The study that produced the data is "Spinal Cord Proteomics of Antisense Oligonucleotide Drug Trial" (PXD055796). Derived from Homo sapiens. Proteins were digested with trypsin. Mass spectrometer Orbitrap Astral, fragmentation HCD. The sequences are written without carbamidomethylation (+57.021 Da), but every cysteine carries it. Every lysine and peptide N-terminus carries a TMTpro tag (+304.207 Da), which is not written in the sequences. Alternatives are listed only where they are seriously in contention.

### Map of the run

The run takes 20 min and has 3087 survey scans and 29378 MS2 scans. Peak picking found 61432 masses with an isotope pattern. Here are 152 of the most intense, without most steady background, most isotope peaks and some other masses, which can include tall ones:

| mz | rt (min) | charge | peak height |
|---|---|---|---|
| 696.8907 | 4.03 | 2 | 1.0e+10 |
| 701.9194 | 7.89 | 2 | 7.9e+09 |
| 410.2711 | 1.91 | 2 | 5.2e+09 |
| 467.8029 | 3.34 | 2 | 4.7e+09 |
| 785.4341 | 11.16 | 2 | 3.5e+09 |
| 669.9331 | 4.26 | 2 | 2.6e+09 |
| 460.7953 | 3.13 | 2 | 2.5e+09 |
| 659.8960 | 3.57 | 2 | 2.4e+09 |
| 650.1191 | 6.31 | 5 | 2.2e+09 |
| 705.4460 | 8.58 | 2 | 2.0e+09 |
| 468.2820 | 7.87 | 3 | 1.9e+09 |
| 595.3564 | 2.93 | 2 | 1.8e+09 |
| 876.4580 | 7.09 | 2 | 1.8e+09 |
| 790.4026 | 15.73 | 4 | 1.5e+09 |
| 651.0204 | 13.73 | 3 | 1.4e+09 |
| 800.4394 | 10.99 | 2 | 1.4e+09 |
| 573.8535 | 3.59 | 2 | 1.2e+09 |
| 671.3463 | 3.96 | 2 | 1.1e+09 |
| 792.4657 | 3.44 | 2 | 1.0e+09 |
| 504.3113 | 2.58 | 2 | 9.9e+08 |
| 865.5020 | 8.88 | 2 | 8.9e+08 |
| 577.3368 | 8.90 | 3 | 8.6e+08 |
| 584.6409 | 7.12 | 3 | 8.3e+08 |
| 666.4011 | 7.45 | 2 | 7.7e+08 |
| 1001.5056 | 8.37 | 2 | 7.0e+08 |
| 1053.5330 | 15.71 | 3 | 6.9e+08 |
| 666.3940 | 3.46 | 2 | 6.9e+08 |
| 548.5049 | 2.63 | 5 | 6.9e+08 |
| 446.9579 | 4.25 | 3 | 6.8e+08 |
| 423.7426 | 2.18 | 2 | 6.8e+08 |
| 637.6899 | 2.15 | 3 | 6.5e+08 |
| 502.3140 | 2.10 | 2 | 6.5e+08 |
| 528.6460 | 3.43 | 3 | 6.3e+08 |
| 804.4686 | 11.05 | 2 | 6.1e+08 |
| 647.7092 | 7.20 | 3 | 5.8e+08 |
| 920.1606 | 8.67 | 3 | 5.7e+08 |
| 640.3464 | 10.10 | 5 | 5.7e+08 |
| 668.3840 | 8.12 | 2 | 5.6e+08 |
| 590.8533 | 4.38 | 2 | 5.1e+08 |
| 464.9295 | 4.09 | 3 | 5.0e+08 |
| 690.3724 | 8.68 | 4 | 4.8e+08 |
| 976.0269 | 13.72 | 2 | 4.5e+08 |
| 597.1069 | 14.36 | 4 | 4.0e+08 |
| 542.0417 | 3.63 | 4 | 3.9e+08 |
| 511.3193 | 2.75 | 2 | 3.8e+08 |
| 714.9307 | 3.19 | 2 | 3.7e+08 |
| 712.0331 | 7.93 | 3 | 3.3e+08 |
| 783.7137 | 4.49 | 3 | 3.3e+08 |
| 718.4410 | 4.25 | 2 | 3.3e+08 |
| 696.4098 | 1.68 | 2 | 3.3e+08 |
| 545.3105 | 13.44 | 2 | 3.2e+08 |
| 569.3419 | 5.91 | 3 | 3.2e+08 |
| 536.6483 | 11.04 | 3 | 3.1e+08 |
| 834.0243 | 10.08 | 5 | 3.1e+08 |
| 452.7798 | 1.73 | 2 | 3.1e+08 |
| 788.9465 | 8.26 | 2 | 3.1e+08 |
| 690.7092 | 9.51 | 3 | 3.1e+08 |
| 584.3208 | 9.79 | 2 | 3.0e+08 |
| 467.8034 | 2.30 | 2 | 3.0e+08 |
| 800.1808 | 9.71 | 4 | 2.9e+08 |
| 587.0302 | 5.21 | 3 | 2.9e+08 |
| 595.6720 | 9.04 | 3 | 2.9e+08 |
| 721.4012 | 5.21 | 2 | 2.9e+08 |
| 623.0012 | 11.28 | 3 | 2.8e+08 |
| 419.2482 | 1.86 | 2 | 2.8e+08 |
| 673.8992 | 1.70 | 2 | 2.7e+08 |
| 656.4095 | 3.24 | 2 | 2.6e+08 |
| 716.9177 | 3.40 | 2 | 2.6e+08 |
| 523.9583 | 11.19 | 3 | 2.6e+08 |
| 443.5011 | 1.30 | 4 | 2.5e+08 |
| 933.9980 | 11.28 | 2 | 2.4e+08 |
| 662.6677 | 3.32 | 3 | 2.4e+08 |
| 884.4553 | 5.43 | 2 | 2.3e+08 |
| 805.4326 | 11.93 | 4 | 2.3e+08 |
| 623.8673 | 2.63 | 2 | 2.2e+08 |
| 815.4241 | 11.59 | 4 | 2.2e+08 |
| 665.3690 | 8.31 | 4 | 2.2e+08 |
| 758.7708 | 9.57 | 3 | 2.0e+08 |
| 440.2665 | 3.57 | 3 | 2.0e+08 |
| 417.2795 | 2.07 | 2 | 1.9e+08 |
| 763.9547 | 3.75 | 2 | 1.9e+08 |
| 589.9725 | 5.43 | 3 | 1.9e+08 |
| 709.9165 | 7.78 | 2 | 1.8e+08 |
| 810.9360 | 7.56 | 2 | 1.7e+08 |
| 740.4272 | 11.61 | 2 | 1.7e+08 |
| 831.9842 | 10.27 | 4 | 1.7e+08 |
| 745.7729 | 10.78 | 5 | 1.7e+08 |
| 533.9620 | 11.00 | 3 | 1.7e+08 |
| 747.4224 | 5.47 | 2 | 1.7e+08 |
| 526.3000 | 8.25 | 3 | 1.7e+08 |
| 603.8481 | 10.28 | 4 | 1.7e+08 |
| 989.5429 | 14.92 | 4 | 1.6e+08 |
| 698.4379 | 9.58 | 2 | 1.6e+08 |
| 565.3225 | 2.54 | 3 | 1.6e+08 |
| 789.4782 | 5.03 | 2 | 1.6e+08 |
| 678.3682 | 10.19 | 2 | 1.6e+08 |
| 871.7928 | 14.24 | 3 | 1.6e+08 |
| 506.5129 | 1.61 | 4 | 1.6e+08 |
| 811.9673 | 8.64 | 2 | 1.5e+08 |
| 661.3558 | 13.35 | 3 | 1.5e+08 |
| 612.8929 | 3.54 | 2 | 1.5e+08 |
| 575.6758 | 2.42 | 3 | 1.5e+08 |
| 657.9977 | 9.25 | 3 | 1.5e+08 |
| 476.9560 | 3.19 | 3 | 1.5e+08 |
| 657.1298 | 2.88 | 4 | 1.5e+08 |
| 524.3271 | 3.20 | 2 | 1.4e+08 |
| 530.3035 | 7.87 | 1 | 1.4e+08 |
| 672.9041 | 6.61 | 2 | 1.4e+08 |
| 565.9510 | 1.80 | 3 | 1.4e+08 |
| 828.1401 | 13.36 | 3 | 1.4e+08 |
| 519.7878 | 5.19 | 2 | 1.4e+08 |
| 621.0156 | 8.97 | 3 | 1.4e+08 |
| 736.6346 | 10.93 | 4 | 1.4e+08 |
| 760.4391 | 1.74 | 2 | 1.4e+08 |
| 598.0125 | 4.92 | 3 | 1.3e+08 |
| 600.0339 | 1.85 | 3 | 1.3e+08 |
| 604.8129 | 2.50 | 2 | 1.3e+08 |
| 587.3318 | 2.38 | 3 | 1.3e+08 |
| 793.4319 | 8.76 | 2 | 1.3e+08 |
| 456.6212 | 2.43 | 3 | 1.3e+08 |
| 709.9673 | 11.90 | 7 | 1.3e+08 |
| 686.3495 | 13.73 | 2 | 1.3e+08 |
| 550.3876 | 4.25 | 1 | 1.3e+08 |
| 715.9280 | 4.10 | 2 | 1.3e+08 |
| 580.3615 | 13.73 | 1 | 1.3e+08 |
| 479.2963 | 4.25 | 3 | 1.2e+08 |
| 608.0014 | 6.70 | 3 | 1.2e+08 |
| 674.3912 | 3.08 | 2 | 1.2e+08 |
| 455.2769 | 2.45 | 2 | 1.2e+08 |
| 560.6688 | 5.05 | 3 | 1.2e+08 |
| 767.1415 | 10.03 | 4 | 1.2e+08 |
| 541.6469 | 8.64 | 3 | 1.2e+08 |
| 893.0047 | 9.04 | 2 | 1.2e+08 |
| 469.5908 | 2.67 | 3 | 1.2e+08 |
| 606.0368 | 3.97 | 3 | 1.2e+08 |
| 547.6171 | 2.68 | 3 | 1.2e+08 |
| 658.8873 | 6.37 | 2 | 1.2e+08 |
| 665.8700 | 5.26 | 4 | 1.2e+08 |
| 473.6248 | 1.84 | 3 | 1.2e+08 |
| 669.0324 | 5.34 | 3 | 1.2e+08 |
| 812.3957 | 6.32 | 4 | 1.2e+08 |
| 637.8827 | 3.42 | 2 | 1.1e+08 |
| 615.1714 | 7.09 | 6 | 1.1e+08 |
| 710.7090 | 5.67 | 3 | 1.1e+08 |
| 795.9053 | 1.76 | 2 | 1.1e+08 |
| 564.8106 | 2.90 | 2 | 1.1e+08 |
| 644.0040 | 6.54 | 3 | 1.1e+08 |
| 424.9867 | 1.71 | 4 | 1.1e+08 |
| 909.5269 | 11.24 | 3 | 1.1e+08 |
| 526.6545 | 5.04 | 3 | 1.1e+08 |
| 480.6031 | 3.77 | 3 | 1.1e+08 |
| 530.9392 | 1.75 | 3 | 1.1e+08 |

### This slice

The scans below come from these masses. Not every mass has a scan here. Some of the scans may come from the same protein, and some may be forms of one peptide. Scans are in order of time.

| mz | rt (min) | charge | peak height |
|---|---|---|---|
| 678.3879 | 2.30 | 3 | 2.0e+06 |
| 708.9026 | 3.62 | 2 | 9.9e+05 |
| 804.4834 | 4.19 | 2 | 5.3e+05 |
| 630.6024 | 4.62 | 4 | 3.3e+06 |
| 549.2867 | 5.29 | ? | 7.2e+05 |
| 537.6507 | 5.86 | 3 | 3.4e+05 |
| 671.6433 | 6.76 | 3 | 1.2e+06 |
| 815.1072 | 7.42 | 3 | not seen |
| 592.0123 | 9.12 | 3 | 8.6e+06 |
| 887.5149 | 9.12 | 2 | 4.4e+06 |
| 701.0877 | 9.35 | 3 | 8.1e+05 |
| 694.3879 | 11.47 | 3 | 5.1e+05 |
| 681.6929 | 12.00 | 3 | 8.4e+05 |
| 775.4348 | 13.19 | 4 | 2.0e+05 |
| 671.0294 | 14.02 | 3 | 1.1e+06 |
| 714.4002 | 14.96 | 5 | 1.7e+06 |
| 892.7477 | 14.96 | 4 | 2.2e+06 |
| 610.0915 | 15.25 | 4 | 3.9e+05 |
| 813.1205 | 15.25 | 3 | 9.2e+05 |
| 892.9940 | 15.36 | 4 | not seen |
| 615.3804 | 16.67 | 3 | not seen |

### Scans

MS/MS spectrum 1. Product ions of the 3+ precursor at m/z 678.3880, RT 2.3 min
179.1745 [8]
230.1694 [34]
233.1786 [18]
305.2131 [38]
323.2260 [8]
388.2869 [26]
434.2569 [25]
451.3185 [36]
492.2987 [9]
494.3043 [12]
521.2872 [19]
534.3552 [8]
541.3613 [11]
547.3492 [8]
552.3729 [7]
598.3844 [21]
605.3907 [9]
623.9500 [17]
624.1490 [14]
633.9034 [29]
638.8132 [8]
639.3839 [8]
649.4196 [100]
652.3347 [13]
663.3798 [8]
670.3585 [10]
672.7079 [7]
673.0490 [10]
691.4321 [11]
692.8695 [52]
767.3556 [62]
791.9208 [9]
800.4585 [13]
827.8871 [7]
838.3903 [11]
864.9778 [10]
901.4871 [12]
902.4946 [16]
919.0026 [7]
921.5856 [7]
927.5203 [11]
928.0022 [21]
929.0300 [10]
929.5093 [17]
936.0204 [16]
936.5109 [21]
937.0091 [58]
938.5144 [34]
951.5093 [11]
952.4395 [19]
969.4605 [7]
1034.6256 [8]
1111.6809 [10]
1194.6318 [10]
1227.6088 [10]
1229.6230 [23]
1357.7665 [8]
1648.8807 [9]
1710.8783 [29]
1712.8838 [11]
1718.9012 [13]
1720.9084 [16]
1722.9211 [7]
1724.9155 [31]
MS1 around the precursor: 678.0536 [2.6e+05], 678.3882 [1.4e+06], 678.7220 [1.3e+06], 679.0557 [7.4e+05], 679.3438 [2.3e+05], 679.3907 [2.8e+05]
Plausible peptides:
1. ESMDANKPTK (99%)
Source protein: Growth arrest-specific protein 2 (GAS2, O43903)
What each peak is:
451.32	y1
552.37	y2
649.42	y3
541.36	y4^2
598.38	y5^2
633.90	y6^2
800.46	y9^2
434.26	b1
521.29	b2
652.33	b3
767.36	b4
838.39	b5
952.44	b6
692.87	b7^2
791.92	b9^2
534.36	y2-H2O
672.71	p-NH3^3
305.21	intact tag

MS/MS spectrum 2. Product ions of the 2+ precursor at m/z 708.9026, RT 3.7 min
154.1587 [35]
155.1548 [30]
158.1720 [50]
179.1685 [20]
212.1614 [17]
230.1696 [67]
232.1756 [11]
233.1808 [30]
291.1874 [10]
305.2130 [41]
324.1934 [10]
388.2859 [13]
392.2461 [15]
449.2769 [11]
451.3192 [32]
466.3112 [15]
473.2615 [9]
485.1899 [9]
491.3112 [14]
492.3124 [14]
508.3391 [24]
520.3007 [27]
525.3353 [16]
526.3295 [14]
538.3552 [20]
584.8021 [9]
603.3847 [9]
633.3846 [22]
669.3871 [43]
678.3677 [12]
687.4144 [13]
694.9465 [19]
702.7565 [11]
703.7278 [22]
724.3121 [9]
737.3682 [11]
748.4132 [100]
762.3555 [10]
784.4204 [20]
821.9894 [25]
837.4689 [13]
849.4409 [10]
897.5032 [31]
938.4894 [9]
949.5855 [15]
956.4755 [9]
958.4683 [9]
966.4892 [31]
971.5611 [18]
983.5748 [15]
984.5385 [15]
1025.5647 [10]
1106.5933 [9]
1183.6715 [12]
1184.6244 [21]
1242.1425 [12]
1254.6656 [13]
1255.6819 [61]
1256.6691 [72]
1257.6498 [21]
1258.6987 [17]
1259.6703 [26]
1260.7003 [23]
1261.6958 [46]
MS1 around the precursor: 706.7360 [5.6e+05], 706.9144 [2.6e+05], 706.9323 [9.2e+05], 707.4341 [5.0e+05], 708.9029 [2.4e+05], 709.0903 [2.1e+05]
Plausible peptides:
1. SGAIDMSK (99%)
Source protein: Ankyrin-3 (ANK3, Q12955)
What each peak is:
451.32	y1
538.36	y2
669.39	y3
784.42	y4
897.50	y5
1025.56	y7
392.25	b1
520.30	b3
633.38	b4
748.41	b5
966.49	b7
492.31	a3
938.49	a7
305.21	intact tag

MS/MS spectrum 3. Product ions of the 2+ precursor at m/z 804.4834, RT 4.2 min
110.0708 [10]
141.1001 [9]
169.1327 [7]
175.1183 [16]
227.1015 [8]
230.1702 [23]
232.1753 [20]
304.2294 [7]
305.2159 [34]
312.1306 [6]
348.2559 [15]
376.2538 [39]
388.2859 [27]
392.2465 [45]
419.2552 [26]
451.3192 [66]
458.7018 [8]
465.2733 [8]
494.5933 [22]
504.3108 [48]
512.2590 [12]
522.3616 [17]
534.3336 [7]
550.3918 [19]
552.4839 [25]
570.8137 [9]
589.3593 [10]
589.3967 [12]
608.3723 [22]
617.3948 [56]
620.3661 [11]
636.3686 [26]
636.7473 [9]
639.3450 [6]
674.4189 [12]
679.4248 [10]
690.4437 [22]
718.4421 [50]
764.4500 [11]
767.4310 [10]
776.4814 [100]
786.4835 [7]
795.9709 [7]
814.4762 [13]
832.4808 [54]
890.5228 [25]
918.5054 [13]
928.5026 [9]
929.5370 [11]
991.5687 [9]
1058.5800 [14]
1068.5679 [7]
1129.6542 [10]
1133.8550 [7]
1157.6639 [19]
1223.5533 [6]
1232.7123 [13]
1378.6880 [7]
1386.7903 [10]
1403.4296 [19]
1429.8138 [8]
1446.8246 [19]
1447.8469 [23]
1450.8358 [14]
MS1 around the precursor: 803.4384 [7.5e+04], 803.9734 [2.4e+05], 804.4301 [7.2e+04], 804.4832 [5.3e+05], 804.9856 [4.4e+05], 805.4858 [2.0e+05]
Plausible peptides:
1. AQLTNPEVK (99%)
Source protein: Plexin-A1 (PLXNA1, Q9UIW2)
What each peak is:
451.32	y1
550.39	y2
679.42	y3
776.48	y4
890.52	y5
991.57	y6
1232.71	y8
376.25	b1
504.31	b2
617.39	b3
718.44	b4
832.48	b5
929.54	b6
1058.58	b7
1157.66	b8
814.48	b5-H2O
348.26	a1
589.40	a3
690.44	a4
1129.65	a8
795.97	p-NH3^2
227.10	internal PE
305.22	intact tag

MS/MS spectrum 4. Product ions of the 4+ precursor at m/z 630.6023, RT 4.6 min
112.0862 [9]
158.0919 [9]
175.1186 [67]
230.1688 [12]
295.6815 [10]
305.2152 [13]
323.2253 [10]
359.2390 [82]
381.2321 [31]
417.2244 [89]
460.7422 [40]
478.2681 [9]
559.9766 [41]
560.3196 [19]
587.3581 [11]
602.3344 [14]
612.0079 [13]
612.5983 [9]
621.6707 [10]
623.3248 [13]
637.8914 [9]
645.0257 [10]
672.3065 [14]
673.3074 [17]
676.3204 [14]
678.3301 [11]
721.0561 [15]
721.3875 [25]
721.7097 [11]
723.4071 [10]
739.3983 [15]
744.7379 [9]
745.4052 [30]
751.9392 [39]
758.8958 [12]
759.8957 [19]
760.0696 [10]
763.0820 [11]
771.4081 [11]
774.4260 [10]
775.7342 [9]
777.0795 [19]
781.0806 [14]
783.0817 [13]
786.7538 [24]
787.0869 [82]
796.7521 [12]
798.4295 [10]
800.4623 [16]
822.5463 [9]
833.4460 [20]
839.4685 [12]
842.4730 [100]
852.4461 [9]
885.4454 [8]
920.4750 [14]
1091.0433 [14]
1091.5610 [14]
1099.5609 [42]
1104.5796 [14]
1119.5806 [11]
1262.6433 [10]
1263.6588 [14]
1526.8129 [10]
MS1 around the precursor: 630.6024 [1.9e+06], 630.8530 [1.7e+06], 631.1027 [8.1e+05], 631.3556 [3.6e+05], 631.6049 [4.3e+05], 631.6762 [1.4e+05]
Plausible peptides:
1. REQDSPPMKPSALDAIR (99%)
Source protein: Reticulon-1 (RTN1, Q16799)
What each peak is:
175.12	y1
359.24	y3
587.36	y5
842.47	y8
637.89	y9^2
751.94	y11^2
800.46	y12^2
295.68	b2^2
833.45	b4
417.22	b4^2
920.48	b5
460.74	b5^2
623.32	b8^2
839.47	b9^2
559.98	b9^3
645.03	b12^3
721.06	b14^3
744.74	b15^3
158.09	y1-NH3
112.09	imm R-NH3
305.22	intact tag
721.39	b14^3 iso1

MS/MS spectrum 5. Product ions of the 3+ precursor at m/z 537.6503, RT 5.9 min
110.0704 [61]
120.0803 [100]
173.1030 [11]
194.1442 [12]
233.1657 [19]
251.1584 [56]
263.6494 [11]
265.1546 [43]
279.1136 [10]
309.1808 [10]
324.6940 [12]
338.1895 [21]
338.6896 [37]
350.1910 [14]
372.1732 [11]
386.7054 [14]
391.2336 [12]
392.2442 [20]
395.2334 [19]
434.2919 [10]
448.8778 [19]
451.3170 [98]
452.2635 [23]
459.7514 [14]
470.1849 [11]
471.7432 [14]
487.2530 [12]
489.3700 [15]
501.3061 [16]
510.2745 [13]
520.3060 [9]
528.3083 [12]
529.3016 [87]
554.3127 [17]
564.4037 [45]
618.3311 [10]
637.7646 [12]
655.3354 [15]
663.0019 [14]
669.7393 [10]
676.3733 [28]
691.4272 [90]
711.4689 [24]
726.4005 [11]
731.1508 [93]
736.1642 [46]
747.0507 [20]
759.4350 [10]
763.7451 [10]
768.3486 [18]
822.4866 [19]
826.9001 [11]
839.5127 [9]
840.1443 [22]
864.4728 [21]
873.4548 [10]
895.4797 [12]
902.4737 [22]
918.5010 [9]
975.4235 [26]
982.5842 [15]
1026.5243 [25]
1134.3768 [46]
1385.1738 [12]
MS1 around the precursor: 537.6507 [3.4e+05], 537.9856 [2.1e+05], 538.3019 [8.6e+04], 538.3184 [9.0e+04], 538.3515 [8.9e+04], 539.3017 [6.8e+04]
Plausible peptides:
1. SHFLEEIK (99%)
Source protein: Protein S100-B (S100B, P04271)
What each peak is:
451.32	y1
564.40	y2
822.49	y4
392.24	b1
529.30	b2
265.15	b2^2
676.37	b3
338.69	b3^2
395.23	b4^2
918.50	b5
459.75	b5^2
434.29	y1-NH3
501.31	a2
372.17	internal LEE
110.07	imm H
120.08	imm F

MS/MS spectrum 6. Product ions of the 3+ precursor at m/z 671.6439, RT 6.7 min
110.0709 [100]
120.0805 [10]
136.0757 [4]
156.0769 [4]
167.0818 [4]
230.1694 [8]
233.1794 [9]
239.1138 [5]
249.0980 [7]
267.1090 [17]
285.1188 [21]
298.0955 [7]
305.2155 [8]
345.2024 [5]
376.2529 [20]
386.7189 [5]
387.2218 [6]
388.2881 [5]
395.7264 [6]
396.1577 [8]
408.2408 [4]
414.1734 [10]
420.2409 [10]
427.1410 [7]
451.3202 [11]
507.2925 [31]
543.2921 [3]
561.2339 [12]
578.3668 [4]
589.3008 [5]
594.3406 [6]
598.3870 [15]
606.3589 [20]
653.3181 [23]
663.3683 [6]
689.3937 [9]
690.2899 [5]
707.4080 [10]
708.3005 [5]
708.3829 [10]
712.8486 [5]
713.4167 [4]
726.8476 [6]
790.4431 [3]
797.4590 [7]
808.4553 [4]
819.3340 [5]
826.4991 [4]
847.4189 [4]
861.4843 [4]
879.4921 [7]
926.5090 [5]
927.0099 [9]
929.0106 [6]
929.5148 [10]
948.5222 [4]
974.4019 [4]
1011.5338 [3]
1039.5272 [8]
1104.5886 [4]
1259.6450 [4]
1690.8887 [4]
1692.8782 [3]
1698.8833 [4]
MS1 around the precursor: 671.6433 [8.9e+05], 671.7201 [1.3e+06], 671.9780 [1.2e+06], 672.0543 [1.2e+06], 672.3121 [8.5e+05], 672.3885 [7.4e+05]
Plausible peptides:
1. AMVTTACHEFFEHE (99%)
Source protein: Protein S100-B (S100B, P04271)
What each peak is:
285.12	y2
561.23	y4
708.30	y5
974.40	y7
819.33	y13^2
376.25	b1
507.29	b2
606.36	b3
707.41	b4
808.46	b5
879.49	b6
1039.53	b7
653.32	b9^2
726.85	b10^2
267.11	y2-H2O
396.16	y3-H2O
690.29	y5-H2O
689.39	b4-H2O
790.44	b5-H2O
861.48	b6-H2O
578.37	a3
1011.53	a7
298.10	internal CH
427.14	internal CHE
110.07	imm H
120.08	imm F
305.22	intact tag

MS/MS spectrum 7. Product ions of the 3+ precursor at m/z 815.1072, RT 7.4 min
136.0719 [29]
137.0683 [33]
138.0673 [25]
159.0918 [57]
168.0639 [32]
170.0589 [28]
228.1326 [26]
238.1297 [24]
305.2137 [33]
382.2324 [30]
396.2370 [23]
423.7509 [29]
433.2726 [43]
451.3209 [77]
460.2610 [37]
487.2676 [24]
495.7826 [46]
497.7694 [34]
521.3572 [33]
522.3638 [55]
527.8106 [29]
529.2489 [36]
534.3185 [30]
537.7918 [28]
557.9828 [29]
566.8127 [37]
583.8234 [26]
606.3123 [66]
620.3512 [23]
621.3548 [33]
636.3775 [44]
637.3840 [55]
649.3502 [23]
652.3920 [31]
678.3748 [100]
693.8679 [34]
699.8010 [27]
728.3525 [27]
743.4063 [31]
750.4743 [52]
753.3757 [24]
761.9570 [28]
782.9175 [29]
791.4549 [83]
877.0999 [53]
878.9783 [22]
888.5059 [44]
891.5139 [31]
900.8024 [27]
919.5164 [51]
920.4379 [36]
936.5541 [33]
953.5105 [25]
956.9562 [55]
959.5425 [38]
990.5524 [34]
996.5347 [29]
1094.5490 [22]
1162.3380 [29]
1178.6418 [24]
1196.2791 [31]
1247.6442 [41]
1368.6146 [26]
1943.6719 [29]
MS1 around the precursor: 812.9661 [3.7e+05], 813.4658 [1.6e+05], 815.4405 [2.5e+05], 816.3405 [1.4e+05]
Plausible peptides:
1. QTSGLQATSSWQNLDAK (99%)
Source protein: Roundabout homolog 2 (ROBO2, Q9HCK4)
What each peak is:
451.32	y1
522.36	y2
637.38	y3
750.47	y4
433.27	b1
534.32	b2
621.35	b3
678.37	b4
791.45	b5
919.52	b6
990.55	b7
1178.64	b9
620.35	y3-NH3
423.75	y5-H2O^2
1247.64	b10-H2O
159.09	imm W
305.21	intact tag

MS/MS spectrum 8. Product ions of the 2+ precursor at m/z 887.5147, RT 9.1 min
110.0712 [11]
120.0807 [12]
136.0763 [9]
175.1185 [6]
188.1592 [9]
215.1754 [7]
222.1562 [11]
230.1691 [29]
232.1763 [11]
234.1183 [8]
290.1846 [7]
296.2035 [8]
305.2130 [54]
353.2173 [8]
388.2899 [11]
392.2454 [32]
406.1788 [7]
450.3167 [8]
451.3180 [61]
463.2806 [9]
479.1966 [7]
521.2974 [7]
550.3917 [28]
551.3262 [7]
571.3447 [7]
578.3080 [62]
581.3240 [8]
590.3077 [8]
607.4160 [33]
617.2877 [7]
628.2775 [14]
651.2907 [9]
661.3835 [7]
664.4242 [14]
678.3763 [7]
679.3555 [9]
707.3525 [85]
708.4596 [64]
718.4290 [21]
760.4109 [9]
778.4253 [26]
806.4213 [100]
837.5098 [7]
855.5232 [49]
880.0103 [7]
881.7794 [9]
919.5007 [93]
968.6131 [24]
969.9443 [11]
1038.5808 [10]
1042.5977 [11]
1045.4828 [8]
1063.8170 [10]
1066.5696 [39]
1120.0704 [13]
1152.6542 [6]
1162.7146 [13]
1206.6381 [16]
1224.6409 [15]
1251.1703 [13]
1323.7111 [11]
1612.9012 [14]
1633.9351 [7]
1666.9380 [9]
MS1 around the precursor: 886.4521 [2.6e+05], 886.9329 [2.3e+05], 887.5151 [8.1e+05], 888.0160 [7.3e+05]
Plausible peptides:
1. SADEVLFTGVK (99%)
Source protein: Sorting nexin-5 (SNX5, Q9Y5X3)
What each peak is:
451.32	y1
550.39	y2
607.42	y3
708.46	y4
855.52	y5
968.61	y6
392.25	b1
463.28	b2
578.31	b3
707.35	b4
806.42	b5
919.50	b6
1066.57	b7
1224.64	b9
1323.71	b10
837.51	y5-H2O
1206.64	b9-H2O
679.36	a4
778.43	a5
1038.58	a7
120.08	imm F
305.21	intact tag

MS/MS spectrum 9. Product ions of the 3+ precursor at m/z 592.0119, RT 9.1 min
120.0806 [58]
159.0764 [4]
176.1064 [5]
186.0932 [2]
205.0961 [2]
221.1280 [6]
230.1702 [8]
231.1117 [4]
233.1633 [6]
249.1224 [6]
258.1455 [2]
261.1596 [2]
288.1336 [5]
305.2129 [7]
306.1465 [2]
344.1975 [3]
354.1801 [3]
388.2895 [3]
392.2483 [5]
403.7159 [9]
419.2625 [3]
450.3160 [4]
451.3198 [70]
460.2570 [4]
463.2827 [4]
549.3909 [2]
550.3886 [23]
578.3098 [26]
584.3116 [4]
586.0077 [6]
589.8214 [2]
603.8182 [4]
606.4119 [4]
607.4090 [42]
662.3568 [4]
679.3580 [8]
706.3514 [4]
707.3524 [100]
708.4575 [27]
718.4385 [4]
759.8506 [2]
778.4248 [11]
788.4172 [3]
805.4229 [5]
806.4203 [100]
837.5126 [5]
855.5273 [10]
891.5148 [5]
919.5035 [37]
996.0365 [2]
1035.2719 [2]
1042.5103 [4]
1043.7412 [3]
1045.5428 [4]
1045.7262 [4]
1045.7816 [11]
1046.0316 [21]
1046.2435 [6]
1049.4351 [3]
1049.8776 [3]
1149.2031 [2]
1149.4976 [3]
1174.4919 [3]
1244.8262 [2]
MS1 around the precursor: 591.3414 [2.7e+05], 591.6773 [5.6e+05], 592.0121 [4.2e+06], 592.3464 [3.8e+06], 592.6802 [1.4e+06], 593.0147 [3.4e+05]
The same neutral mass as scan 8, at another charge and at about the same time. Shared peaks include scan 8's b4, b5, b6, y1, y2, y3, y4 and y5.
Plausible peptides:
1. SADEVLFTGVK (99%)
Source protein: Sorting nexin-5 (SNX5, Q9Y5X3)
What each peak is:
451.32	y1
550.39	y2
607.41	y3
708.46	y4
855.53	y5
392.25	b1
463.28	b2
578.31	b3
707.35	b4
806.42	b5
919.50	b6
837.51	y5-H2O
419.26	y5-H2O^2
788.42	b5-H2O
679.36	a4
778.42	a5
891.51	a6
586.01	p-H2O^3
159.08	internal TG
221.13	internal FT-CO
231.11	internal FT-H2O
233.16	internal LF-CO
249.12	internal FT
258.15	internal TGV
261.16	internal LF
288.13	internal FTG-H2O
306.15	internal FTG
120.08	imm F
305.21	intact tag

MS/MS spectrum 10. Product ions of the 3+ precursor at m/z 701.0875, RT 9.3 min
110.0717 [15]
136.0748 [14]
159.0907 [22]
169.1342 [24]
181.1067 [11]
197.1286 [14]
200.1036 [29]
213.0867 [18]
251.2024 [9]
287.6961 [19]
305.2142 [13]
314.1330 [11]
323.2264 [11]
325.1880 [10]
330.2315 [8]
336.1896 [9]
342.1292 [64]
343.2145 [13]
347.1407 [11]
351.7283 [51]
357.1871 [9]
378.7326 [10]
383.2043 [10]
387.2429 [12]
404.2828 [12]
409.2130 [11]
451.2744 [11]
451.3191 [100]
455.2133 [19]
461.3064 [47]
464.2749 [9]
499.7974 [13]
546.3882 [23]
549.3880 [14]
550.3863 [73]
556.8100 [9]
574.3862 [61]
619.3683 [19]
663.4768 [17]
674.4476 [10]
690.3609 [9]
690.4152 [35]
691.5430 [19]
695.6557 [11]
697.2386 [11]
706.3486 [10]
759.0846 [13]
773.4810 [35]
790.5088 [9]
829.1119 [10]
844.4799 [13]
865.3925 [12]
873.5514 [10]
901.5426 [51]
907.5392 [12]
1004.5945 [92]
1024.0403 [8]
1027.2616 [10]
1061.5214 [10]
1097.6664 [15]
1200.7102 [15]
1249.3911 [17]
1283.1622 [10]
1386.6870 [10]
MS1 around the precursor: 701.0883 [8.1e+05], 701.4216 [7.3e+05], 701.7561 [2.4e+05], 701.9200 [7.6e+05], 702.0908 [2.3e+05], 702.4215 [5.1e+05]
Plausible peptides:
1. VGLQAQPVPDEIVK (99%)
Source protein: Ankyrin-3 (ANK3, Q12955)
What each peak is:
451.32	y1
550.39	y2
663.48	y3
907.54	y5
1004.59	y6
1200.71	y8
404.28	b1
461.31	b2
574.39	b3
773.48	b5
901.54	b6
1097.67	b8
546.39	a3
873.55	a6
169.13	internal PV-CO
197.13	internal PV
200.10	internal QA
213.09	internal PD
325.19	internal QPV
342.13	internal PDE
455.21	internal PDEI
305.21	intact tag

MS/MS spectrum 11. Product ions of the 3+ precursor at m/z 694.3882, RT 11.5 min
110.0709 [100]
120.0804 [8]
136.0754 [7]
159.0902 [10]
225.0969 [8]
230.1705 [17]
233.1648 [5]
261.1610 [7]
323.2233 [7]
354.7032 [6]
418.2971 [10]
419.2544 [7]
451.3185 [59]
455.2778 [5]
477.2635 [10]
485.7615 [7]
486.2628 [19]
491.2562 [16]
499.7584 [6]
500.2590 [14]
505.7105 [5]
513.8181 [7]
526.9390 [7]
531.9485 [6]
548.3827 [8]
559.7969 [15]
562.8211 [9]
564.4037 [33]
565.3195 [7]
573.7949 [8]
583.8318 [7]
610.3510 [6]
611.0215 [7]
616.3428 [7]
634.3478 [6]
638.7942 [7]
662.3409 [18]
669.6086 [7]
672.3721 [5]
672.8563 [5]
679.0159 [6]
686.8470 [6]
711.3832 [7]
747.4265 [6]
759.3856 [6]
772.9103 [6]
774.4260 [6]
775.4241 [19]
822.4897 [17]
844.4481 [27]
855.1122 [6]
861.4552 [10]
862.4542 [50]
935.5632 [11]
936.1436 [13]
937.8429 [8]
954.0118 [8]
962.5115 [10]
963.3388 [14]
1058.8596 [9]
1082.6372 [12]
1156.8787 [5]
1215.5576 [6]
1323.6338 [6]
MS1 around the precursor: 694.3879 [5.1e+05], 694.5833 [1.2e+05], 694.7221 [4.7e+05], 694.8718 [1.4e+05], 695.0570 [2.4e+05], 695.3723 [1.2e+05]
Against scan 5, the neutral mass is about 470.21 Da heavier. The peaks in common include scan 5's y1, y2 and y4. Shifted by that mass, divided by the ion's charge: scan 5's b1 to 862.45 (b5 here), b2^2 to 500.26 (b6^2 here), b3^2 to 573.79 (b7^2 here).
Plausible peptides:
1. NNELSHFLEEIK (99%)
Source protein: Protein S100-B (S100B, P04271)
What each peak is:
451.32	y1
564.40	y2
822.49	y4
935.56	y5
1082.64	y6
610.35	y7^2
419.25	b1
662.34	b3
775.42	b4
862.45	b5
500.26	b6^2
573.79	b7^2
759.39	b10^2
844.45	b5-H2O
491.26	b6-H2O^2
634.35	a3
747.43	a4
225.10	internal SH
233.16	internal FL-CO
261.16	internal FL
110.07	imm H
120.08	imm F

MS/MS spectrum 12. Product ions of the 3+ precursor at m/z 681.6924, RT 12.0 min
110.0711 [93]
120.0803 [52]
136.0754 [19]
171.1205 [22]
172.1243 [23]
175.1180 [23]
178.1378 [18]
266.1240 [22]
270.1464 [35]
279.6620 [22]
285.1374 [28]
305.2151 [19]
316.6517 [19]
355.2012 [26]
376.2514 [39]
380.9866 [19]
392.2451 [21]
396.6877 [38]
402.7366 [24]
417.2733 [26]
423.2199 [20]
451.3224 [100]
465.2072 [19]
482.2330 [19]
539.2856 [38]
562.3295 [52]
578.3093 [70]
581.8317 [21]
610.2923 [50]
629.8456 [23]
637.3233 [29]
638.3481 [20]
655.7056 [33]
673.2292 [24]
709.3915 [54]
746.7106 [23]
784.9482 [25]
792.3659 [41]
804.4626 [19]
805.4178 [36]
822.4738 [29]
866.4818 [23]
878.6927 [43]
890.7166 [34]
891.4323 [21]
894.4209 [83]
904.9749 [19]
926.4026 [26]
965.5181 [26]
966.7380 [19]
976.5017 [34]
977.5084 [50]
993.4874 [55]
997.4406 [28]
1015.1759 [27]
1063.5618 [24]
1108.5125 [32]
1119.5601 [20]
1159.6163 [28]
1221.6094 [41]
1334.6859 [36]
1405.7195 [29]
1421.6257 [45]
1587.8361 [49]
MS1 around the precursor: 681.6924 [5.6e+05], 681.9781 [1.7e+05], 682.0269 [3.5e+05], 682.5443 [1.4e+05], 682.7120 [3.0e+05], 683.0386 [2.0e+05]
Plausible peptides:
1. AM[+31.9898]VALIDVFHQYSGR (90%)
Source protein: Protein S100-B (S100B, P04271)
What each peak is:
175.12	y1
482.23	y4
610.29	y5
894.42	y7
993.49	y8
1108.51	y9
1221.61	y10
1334.69	y11
1405.72	y12
376.25	b1
539.29	b2
638.35	b3
709.39	b4
822.47	b5
465.21	y4-NH3
804.46	b5-H2O
110.07	imm H
120.08	imm F
136.08	imm Y
305.22	intact tag

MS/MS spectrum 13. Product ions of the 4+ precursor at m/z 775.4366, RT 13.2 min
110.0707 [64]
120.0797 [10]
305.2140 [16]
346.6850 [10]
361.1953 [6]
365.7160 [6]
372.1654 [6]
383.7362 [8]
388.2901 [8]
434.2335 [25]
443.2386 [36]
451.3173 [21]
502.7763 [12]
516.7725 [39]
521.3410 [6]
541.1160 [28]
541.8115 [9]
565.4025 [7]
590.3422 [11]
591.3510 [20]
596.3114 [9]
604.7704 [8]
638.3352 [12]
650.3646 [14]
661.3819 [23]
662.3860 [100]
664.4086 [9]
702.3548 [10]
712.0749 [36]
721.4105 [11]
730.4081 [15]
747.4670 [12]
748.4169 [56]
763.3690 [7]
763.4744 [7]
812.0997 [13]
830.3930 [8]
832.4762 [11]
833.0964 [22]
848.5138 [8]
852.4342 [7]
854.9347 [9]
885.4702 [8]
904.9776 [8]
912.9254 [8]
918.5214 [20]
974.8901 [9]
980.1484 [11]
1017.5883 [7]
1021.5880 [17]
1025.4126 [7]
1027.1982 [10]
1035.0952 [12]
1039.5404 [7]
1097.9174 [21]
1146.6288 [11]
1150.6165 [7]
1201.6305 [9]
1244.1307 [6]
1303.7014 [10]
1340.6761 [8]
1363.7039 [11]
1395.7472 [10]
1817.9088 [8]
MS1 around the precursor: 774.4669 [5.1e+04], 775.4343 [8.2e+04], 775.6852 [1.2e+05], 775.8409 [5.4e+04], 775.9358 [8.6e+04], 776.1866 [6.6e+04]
Plausible peptides:
1. NELSHFLEEIKEQEVVDK (99%)
Source protein: Protein S100-B (S100B, P04271)
What each peak is:
451.32	y1
1021.59	y6
1150.62	y7
848.51	y9^2
661.38	b3
748.42	b4
885.47	b5
443.24	b5^2
516.77	b6^2
702.35	b9^2
650.36	b11^3
812.10	b15^3
747.47	y4-NH3
502.78	y6-NH3^2
730.41	b4-H2O
434.23	b5-H2O^2
372.17	internal SHF
110.07	imm H
120.08	imm F
305.21	intact tag

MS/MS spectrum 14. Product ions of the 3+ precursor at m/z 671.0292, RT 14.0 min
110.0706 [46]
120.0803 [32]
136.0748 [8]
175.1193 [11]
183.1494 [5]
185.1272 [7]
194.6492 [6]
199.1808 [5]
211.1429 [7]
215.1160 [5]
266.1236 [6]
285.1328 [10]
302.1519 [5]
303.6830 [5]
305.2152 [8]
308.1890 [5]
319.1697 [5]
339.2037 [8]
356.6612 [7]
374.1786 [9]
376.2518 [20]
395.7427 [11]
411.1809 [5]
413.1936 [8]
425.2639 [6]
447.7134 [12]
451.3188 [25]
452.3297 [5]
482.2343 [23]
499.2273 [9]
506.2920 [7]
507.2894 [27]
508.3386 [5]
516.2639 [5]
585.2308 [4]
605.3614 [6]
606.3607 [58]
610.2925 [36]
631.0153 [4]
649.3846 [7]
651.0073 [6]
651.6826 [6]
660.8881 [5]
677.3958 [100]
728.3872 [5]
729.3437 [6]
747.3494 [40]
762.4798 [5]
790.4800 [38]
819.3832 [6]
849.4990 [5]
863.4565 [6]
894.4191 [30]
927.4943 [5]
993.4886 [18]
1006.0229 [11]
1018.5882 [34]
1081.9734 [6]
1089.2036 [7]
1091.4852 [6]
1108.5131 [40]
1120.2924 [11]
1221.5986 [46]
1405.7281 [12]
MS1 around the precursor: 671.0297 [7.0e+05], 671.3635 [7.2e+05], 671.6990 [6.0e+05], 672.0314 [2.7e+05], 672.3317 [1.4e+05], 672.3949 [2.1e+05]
Against scan 12, the neutral mass is about 31.99 Da lighter. The peaks in common include scan 12's y1, y4, y5, y7, y8, y9, y10 and y12. Moved by the same mass: scan 12's b2 to 507.29, b3 to 606.36, b4 to 677.40, b5 to 790.48.
Plausible peptides:
1. AMVALIDVFHQYSGR (99%)
Source protein: Protein S100-B (S100B, P04271)
What each peak is:
175.12	y1
319.17	y3
482.23	y4
610.29	y5
747.35	y6
374.18	y6^2
894.42	y7
447.71	y7^2
993.49	y8
1108.51	y9
1221.60	y10
1405.73	y12
376.25	b1
507.29	b2
606.36	b3
677.40	b4
790.48	b5
1018.59	b7
215.12	y2-NH3
729.34	y6-H2O
1091.49	y9-NH3
762.48	a5
185.13	internal AL
266.12	internal HQ
285.13	internal FH
302.15	internal MVA
413.19	internal FHQ
499.23	internal DVFH
110.07	imm H
120.08	imm F
136.07	imm Y
305.22	intact tag

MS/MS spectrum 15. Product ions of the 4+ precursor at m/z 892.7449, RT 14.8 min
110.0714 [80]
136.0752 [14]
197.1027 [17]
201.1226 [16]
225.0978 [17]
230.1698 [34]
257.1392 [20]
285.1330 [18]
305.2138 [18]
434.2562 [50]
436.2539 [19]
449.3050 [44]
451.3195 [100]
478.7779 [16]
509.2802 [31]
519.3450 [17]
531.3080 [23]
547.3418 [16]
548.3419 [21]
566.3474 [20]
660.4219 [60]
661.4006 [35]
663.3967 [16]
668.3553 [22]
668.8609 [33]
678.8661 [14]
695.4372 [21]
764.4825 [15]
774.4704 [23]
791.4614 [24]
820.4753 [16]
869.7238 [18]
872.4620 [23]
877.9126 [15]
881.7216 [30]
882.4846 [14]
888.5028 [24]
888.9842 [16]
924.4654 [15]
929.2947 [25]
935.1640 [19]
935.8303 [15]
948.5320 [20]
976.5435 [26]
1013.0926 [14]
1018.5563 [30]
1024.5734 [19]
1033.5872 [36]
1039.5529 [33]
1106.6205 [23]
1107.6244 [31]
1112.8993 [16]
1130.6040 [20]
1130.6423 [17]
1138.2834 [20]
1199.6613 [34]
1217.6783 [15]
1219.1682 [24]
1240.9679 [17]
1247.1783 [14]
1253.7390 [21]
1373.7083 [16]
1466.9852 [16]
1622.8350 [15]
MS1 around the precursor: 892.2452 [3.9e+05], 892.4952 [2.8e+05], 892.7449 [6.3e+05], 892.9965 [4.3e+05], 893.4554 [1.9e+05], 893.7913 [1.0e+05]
Plausible peptides:
1. ELINNELSHFLEEIKEQEVVDK (99%)
Source protein: Protein S100-B (S100B, P04271)
What each peak is:
451.32	y1
566.35	y2
764.48	y4
1107.62	y13^2
434.26	b1
547.34	b2
660.42	b3
774.47	b4
888.50	b5
1130.64	b7
1217.68	b8
872.46	b12^2
548.34	y2-H2O
1199.66	b8-H2O
668.86	b9-H2O^2
519.35	a2
110.07	imm H
305.21	intact tag

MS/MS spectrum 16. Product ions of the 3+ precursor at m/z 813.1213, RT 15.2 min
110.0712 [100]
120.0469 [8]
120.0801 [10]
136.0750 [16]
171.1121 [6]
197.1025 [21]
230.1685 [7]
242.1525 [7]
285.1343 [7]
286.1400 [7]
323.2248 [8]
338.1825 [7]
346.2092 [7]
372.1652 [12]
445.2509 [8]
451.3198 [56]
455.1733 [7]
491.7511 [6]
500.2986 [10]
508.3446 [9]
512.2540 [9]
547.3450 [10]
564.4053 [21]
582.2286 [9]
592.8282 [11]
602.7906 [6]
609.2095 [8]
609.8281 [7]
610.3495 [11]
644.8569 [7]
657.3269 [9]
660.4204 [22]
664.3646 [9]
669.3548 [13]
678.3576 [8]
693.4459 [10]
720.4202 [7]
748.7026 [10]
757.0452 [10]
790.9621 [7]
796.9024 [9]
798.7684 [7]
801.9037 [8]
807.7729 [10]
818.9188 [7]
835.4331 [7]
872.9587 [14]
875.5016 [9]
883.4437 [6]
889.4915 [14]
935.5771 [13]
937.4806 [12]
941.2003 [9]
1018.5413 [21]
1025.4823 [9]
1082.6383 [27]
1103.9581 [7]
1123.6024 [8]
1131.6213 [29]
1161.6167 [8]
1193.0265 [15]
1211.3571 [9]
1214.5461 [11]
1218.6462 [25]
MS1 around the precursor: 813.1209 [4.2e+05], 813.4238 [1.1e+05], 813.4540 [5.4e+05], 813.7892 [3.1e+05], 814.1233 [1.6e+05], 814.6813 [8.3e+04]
Against scan 11, this peptide measures about 356.20 Da heavier. The peaks in common include scan 11's y1, y2, y5, y6 and y7^2. Shifted by that mass, divided by the ion's charge: that scan's b3 to 1018.54 (b6 here), b4 to 1131.62 (b7 here), b5 to 1218.65 (b8 here), b6^2 to 678.36 (b9^2 here), b10^2 to 937.48 (b13^2 here).
Plausible peptides:
1. ELINN[+0.9840]ELSHFLEEIK (80%)
2. ELIN[+0.9840]NELSHFLEEIK (20%)
Localization is not certain.
Source protein: Protein S100-B (S100B, P04271)
What each peak is (first sequence):
451.32	y1
564.41	y2
693.45	y3
935.58	y5
1082.64	y6
610.35	y7^2
547.35	b2
660.42	b3
889.49	b5
1018.54	b6
1131.62	b7
1218.65	b8
678.36	b9^2
872.96	b12^2
937.48	b13^2
644.86	y8-H2O^2
669.35	b9-H2O^2
285.13	internal HF
338.18	internal LSH
372.17	internal SHF
110.07	imm H
120.08	imm F

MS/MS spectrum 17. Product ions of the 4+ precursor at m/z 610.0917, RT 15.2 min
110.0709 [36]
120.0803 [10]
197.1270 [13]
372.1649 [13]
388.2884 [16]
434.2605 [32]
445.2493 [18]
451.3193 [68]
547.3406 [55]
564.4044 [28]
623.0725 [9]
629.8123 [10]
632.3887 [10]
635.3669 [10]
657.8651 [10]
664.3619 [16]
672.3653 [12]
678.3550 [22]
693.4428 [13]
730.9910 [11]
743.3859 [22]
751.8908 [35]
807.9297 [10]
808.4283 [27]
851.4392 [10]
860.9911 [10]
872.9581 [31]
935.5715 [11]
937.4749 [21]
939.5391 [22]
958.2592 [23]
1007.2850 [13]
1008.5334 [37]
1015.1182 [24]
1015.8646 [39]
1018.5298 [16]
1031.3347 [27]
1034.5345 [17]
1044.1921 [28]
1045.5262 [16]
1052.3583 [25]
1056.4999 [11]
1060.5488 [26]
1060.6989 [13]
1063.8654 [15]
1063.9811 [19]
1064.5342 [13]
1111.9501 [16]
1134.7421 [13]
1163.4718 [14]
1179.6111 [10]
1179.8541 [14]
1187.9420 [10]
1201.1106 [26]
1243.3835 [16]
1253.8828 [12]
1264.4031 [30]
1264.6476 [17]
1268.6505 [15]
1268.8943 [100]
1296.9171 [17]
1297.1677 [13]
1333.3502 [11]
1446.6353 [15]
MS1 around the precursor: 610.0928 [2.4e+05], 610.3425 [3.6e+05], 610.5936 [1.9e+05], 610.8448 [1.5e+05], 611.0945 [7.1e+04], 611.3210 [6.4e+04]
Relative to scan 11, this peptide measures about 356.19 Da heavier. Shared peaks include that scan's y1, y2 and y5. Shifted by that mass, divided by the ion's charge: scan 11's b3 to 1018.53 (b6 here), b6^2 to 678.36 (b9^2 here), b7^2 to 751.89 (b10^2 here), b10^2 to 937.47 (b13^2 here).
Plausible peptides:
1. ELINN[+0.9840]ELSHFLEEIK (60%)
2. ELIN[+0.9840]NELSHFLEEIK (35%)
Localization is not certain.
Source protein: Protein S100-B (S100B, P04271)
What each peak is (first sequence):
451.32	y1
564.40	y2
693.44	y3
935.57	y5
434.26	b1
547.34	b2
1018.53	b6
678.36	b9^2
751.89	b10^2
808.43	b11^2
872.96	b12^2
937.47	b13^2
743.39	b10-NH3^2
372.16	internal SHF
110.07	imm H
120.08	imm F

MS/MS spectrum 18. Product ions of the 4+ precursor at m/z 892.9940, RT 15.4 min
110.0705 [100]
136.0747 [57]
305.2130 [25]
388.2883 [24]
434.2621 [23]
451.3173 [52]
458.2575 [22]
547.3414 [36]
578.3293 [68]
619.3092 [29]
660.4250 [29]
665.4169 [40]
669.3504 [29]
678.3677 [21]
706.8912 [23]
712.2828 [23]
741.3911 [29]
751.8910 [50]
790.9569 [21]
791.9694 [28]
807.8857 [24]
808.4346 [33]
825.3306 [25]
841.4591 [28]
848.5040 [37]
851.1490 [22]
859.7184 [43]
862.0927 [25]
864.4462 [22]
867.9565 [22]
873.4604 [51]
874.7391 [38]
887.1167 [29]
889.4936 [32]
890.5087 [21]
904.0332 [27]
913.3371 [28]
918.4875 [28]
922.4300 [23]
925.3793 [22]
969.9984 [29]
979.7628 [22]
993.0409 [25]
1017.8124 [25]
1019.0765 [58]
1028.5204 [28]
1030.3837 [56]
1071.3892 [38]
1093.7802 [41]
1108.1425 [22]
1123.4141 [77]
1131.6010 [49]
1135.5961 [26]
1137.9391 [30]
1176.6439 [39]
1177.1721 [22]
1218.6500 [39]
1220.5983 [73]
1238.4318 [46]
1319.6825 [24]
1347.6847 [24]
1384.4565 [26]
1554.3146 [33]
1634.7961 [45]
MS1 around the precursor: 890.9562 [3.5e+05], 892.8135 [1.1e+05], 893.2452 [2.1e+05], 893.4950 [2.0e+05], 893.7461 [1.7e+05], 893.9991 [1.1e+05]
Relative to scan 15, the neutral mass is about 1.00 Da heavier. Shared peaks include that scan's b1, b2, b3 and y1. Shifted by that mass: that scan's b5 to 889.49, b8 to 1218.65.
Plausible peptides:
1. ELINN[+0.9840]ELSHFLEEIKEQEVVDK (60%)
2. ELIN[+0.9840]NELSHFLEEIKEQEVVDK (40%)
Localization is not certain.
Source protein: Protein S100-B (S100B, P04271)
What each peak is (first sequence):
451.32	y1
665.42	y3
791.97	y8^2
848.50	y9^2
851.15	y16^3
434.26	b1
547.34	b2
660.43	b3
889.49	b5
1131.60	b7
1218.65	b8
678.37	b9^2
751.89	b10^2
808.43	b11^2
904.03	y10-H2O^2
669.35	b9-H2O^2
864.45	b12-NH3^2
110.07	imm H
305.21	intact tag

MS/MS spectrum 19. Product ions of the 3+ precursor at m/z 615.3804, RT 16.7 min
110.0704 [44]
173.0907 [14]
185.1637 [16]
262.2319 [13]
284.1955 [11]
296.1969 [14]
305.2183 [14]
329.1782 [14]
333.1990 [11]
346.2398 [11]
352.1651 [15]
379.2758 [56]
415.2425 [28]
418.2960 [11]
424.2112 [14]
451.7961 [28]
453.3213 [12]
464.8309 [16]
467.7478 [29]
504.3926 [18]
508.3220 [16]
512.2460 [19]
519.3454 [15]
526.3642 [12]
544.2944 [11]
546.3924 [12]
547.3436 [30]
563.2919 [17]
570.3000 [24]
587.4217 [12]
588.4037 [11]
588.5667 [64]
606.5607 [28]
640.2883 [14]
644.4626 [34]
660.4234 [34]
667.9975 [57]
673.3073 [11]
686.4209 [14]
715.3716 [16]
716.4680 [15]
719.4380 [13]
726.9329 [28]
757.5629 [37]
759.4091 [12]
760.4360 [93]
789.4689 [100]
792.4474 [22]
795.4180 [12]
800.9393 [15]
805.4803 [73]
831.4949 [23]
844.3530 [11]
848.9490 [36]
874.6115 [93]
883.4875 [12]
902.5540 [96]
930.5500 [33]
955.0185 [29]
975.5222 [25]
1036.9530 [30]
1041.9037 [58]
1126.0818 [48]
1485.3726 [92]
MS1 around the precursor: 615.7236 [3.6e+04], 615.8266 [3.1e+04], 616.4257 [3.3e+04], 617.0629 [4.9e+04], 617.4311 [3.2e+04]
Plausible peptides: none found

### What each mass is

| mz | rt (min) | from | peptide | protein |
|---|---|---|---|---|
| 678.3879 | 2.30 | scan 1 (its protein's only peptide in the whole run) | ESMDANKPTK | GAS2 (rests on one peptide) |
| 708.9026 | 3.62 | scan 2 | SGAIDMSK | ANK3 |
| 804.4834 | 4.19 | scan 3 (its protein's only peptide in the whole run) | AQLTNPEVK | PLXNA1 (rests on one peptide) |
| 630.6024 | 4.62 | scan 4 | REQDSPPMKPSALDAIR | RTN1 |
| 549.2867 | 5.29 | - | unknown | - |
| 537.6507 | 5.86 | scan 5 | SHFLEEIK | S100B |
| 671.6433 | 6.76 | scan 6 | AMVTTACHEFFEHE | S100B |
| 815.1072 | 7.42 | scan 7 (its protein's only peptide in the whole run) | QTSGLQATSSWQNLDAK | ROBO2 (rests on one peptide) |
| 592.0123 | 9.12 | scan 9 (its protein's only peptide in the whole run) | SADEVLFTGVK | SNX5 (rests on one peptide) |
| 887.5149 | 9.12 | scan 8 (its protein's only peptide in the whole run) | SADEVLFTGVK | SNX5 (rests on one peptide) |
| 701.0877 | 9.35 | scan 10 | VGLQAQPVPDEIVK | ANK3 |
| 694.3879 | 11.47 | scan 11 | NNELSHFLEEIK | S100B |
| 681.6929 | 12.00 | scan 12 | AM[+31.9898]VALIDVFHQYSGR | S100B |
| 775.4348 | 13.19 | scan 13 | NELSHFLEEIKEQEVVDK | S100B |
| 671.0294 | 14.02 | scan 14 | AMVALIDVFHQYSGR | S100B |
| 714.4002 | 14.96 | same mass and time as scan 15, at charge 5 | ELINNELSHFLEEIKEQEVVDK | S100B |
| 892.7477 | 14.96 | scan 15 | ELINNELSHFLEEIKEQEVVDK | S100B |
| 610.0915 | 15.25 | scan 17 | ELINN[+0.9840]ELSHFLEEIK (site uncertain) | S100B |
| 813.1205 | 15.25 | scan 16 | ELINN[+0.9840]ELSHFLEEIK (site uncertain) | S100B |
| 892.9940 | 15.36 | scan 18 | ELINN[+0.9840]ELSHFLEEIKEQEVVDK (site uncertain) | S100B |
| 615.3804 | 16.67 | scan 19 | unknown | - |

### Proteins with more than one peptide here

- Scans 2 and 10: 2 peptides of Ankyrin-3 (ANK3, Q12955). These scans cover residues 1177-1190 and 3614-3621 of its 4377 residues.
- Scans 5, 6, 11, 12, 13, 14, 15, 16, 17 and 18: 7 peptides of Protein S100-B (S100B, P04271). These scans cover residues 7-21, 35-56 and 79-92 of its 92 residues.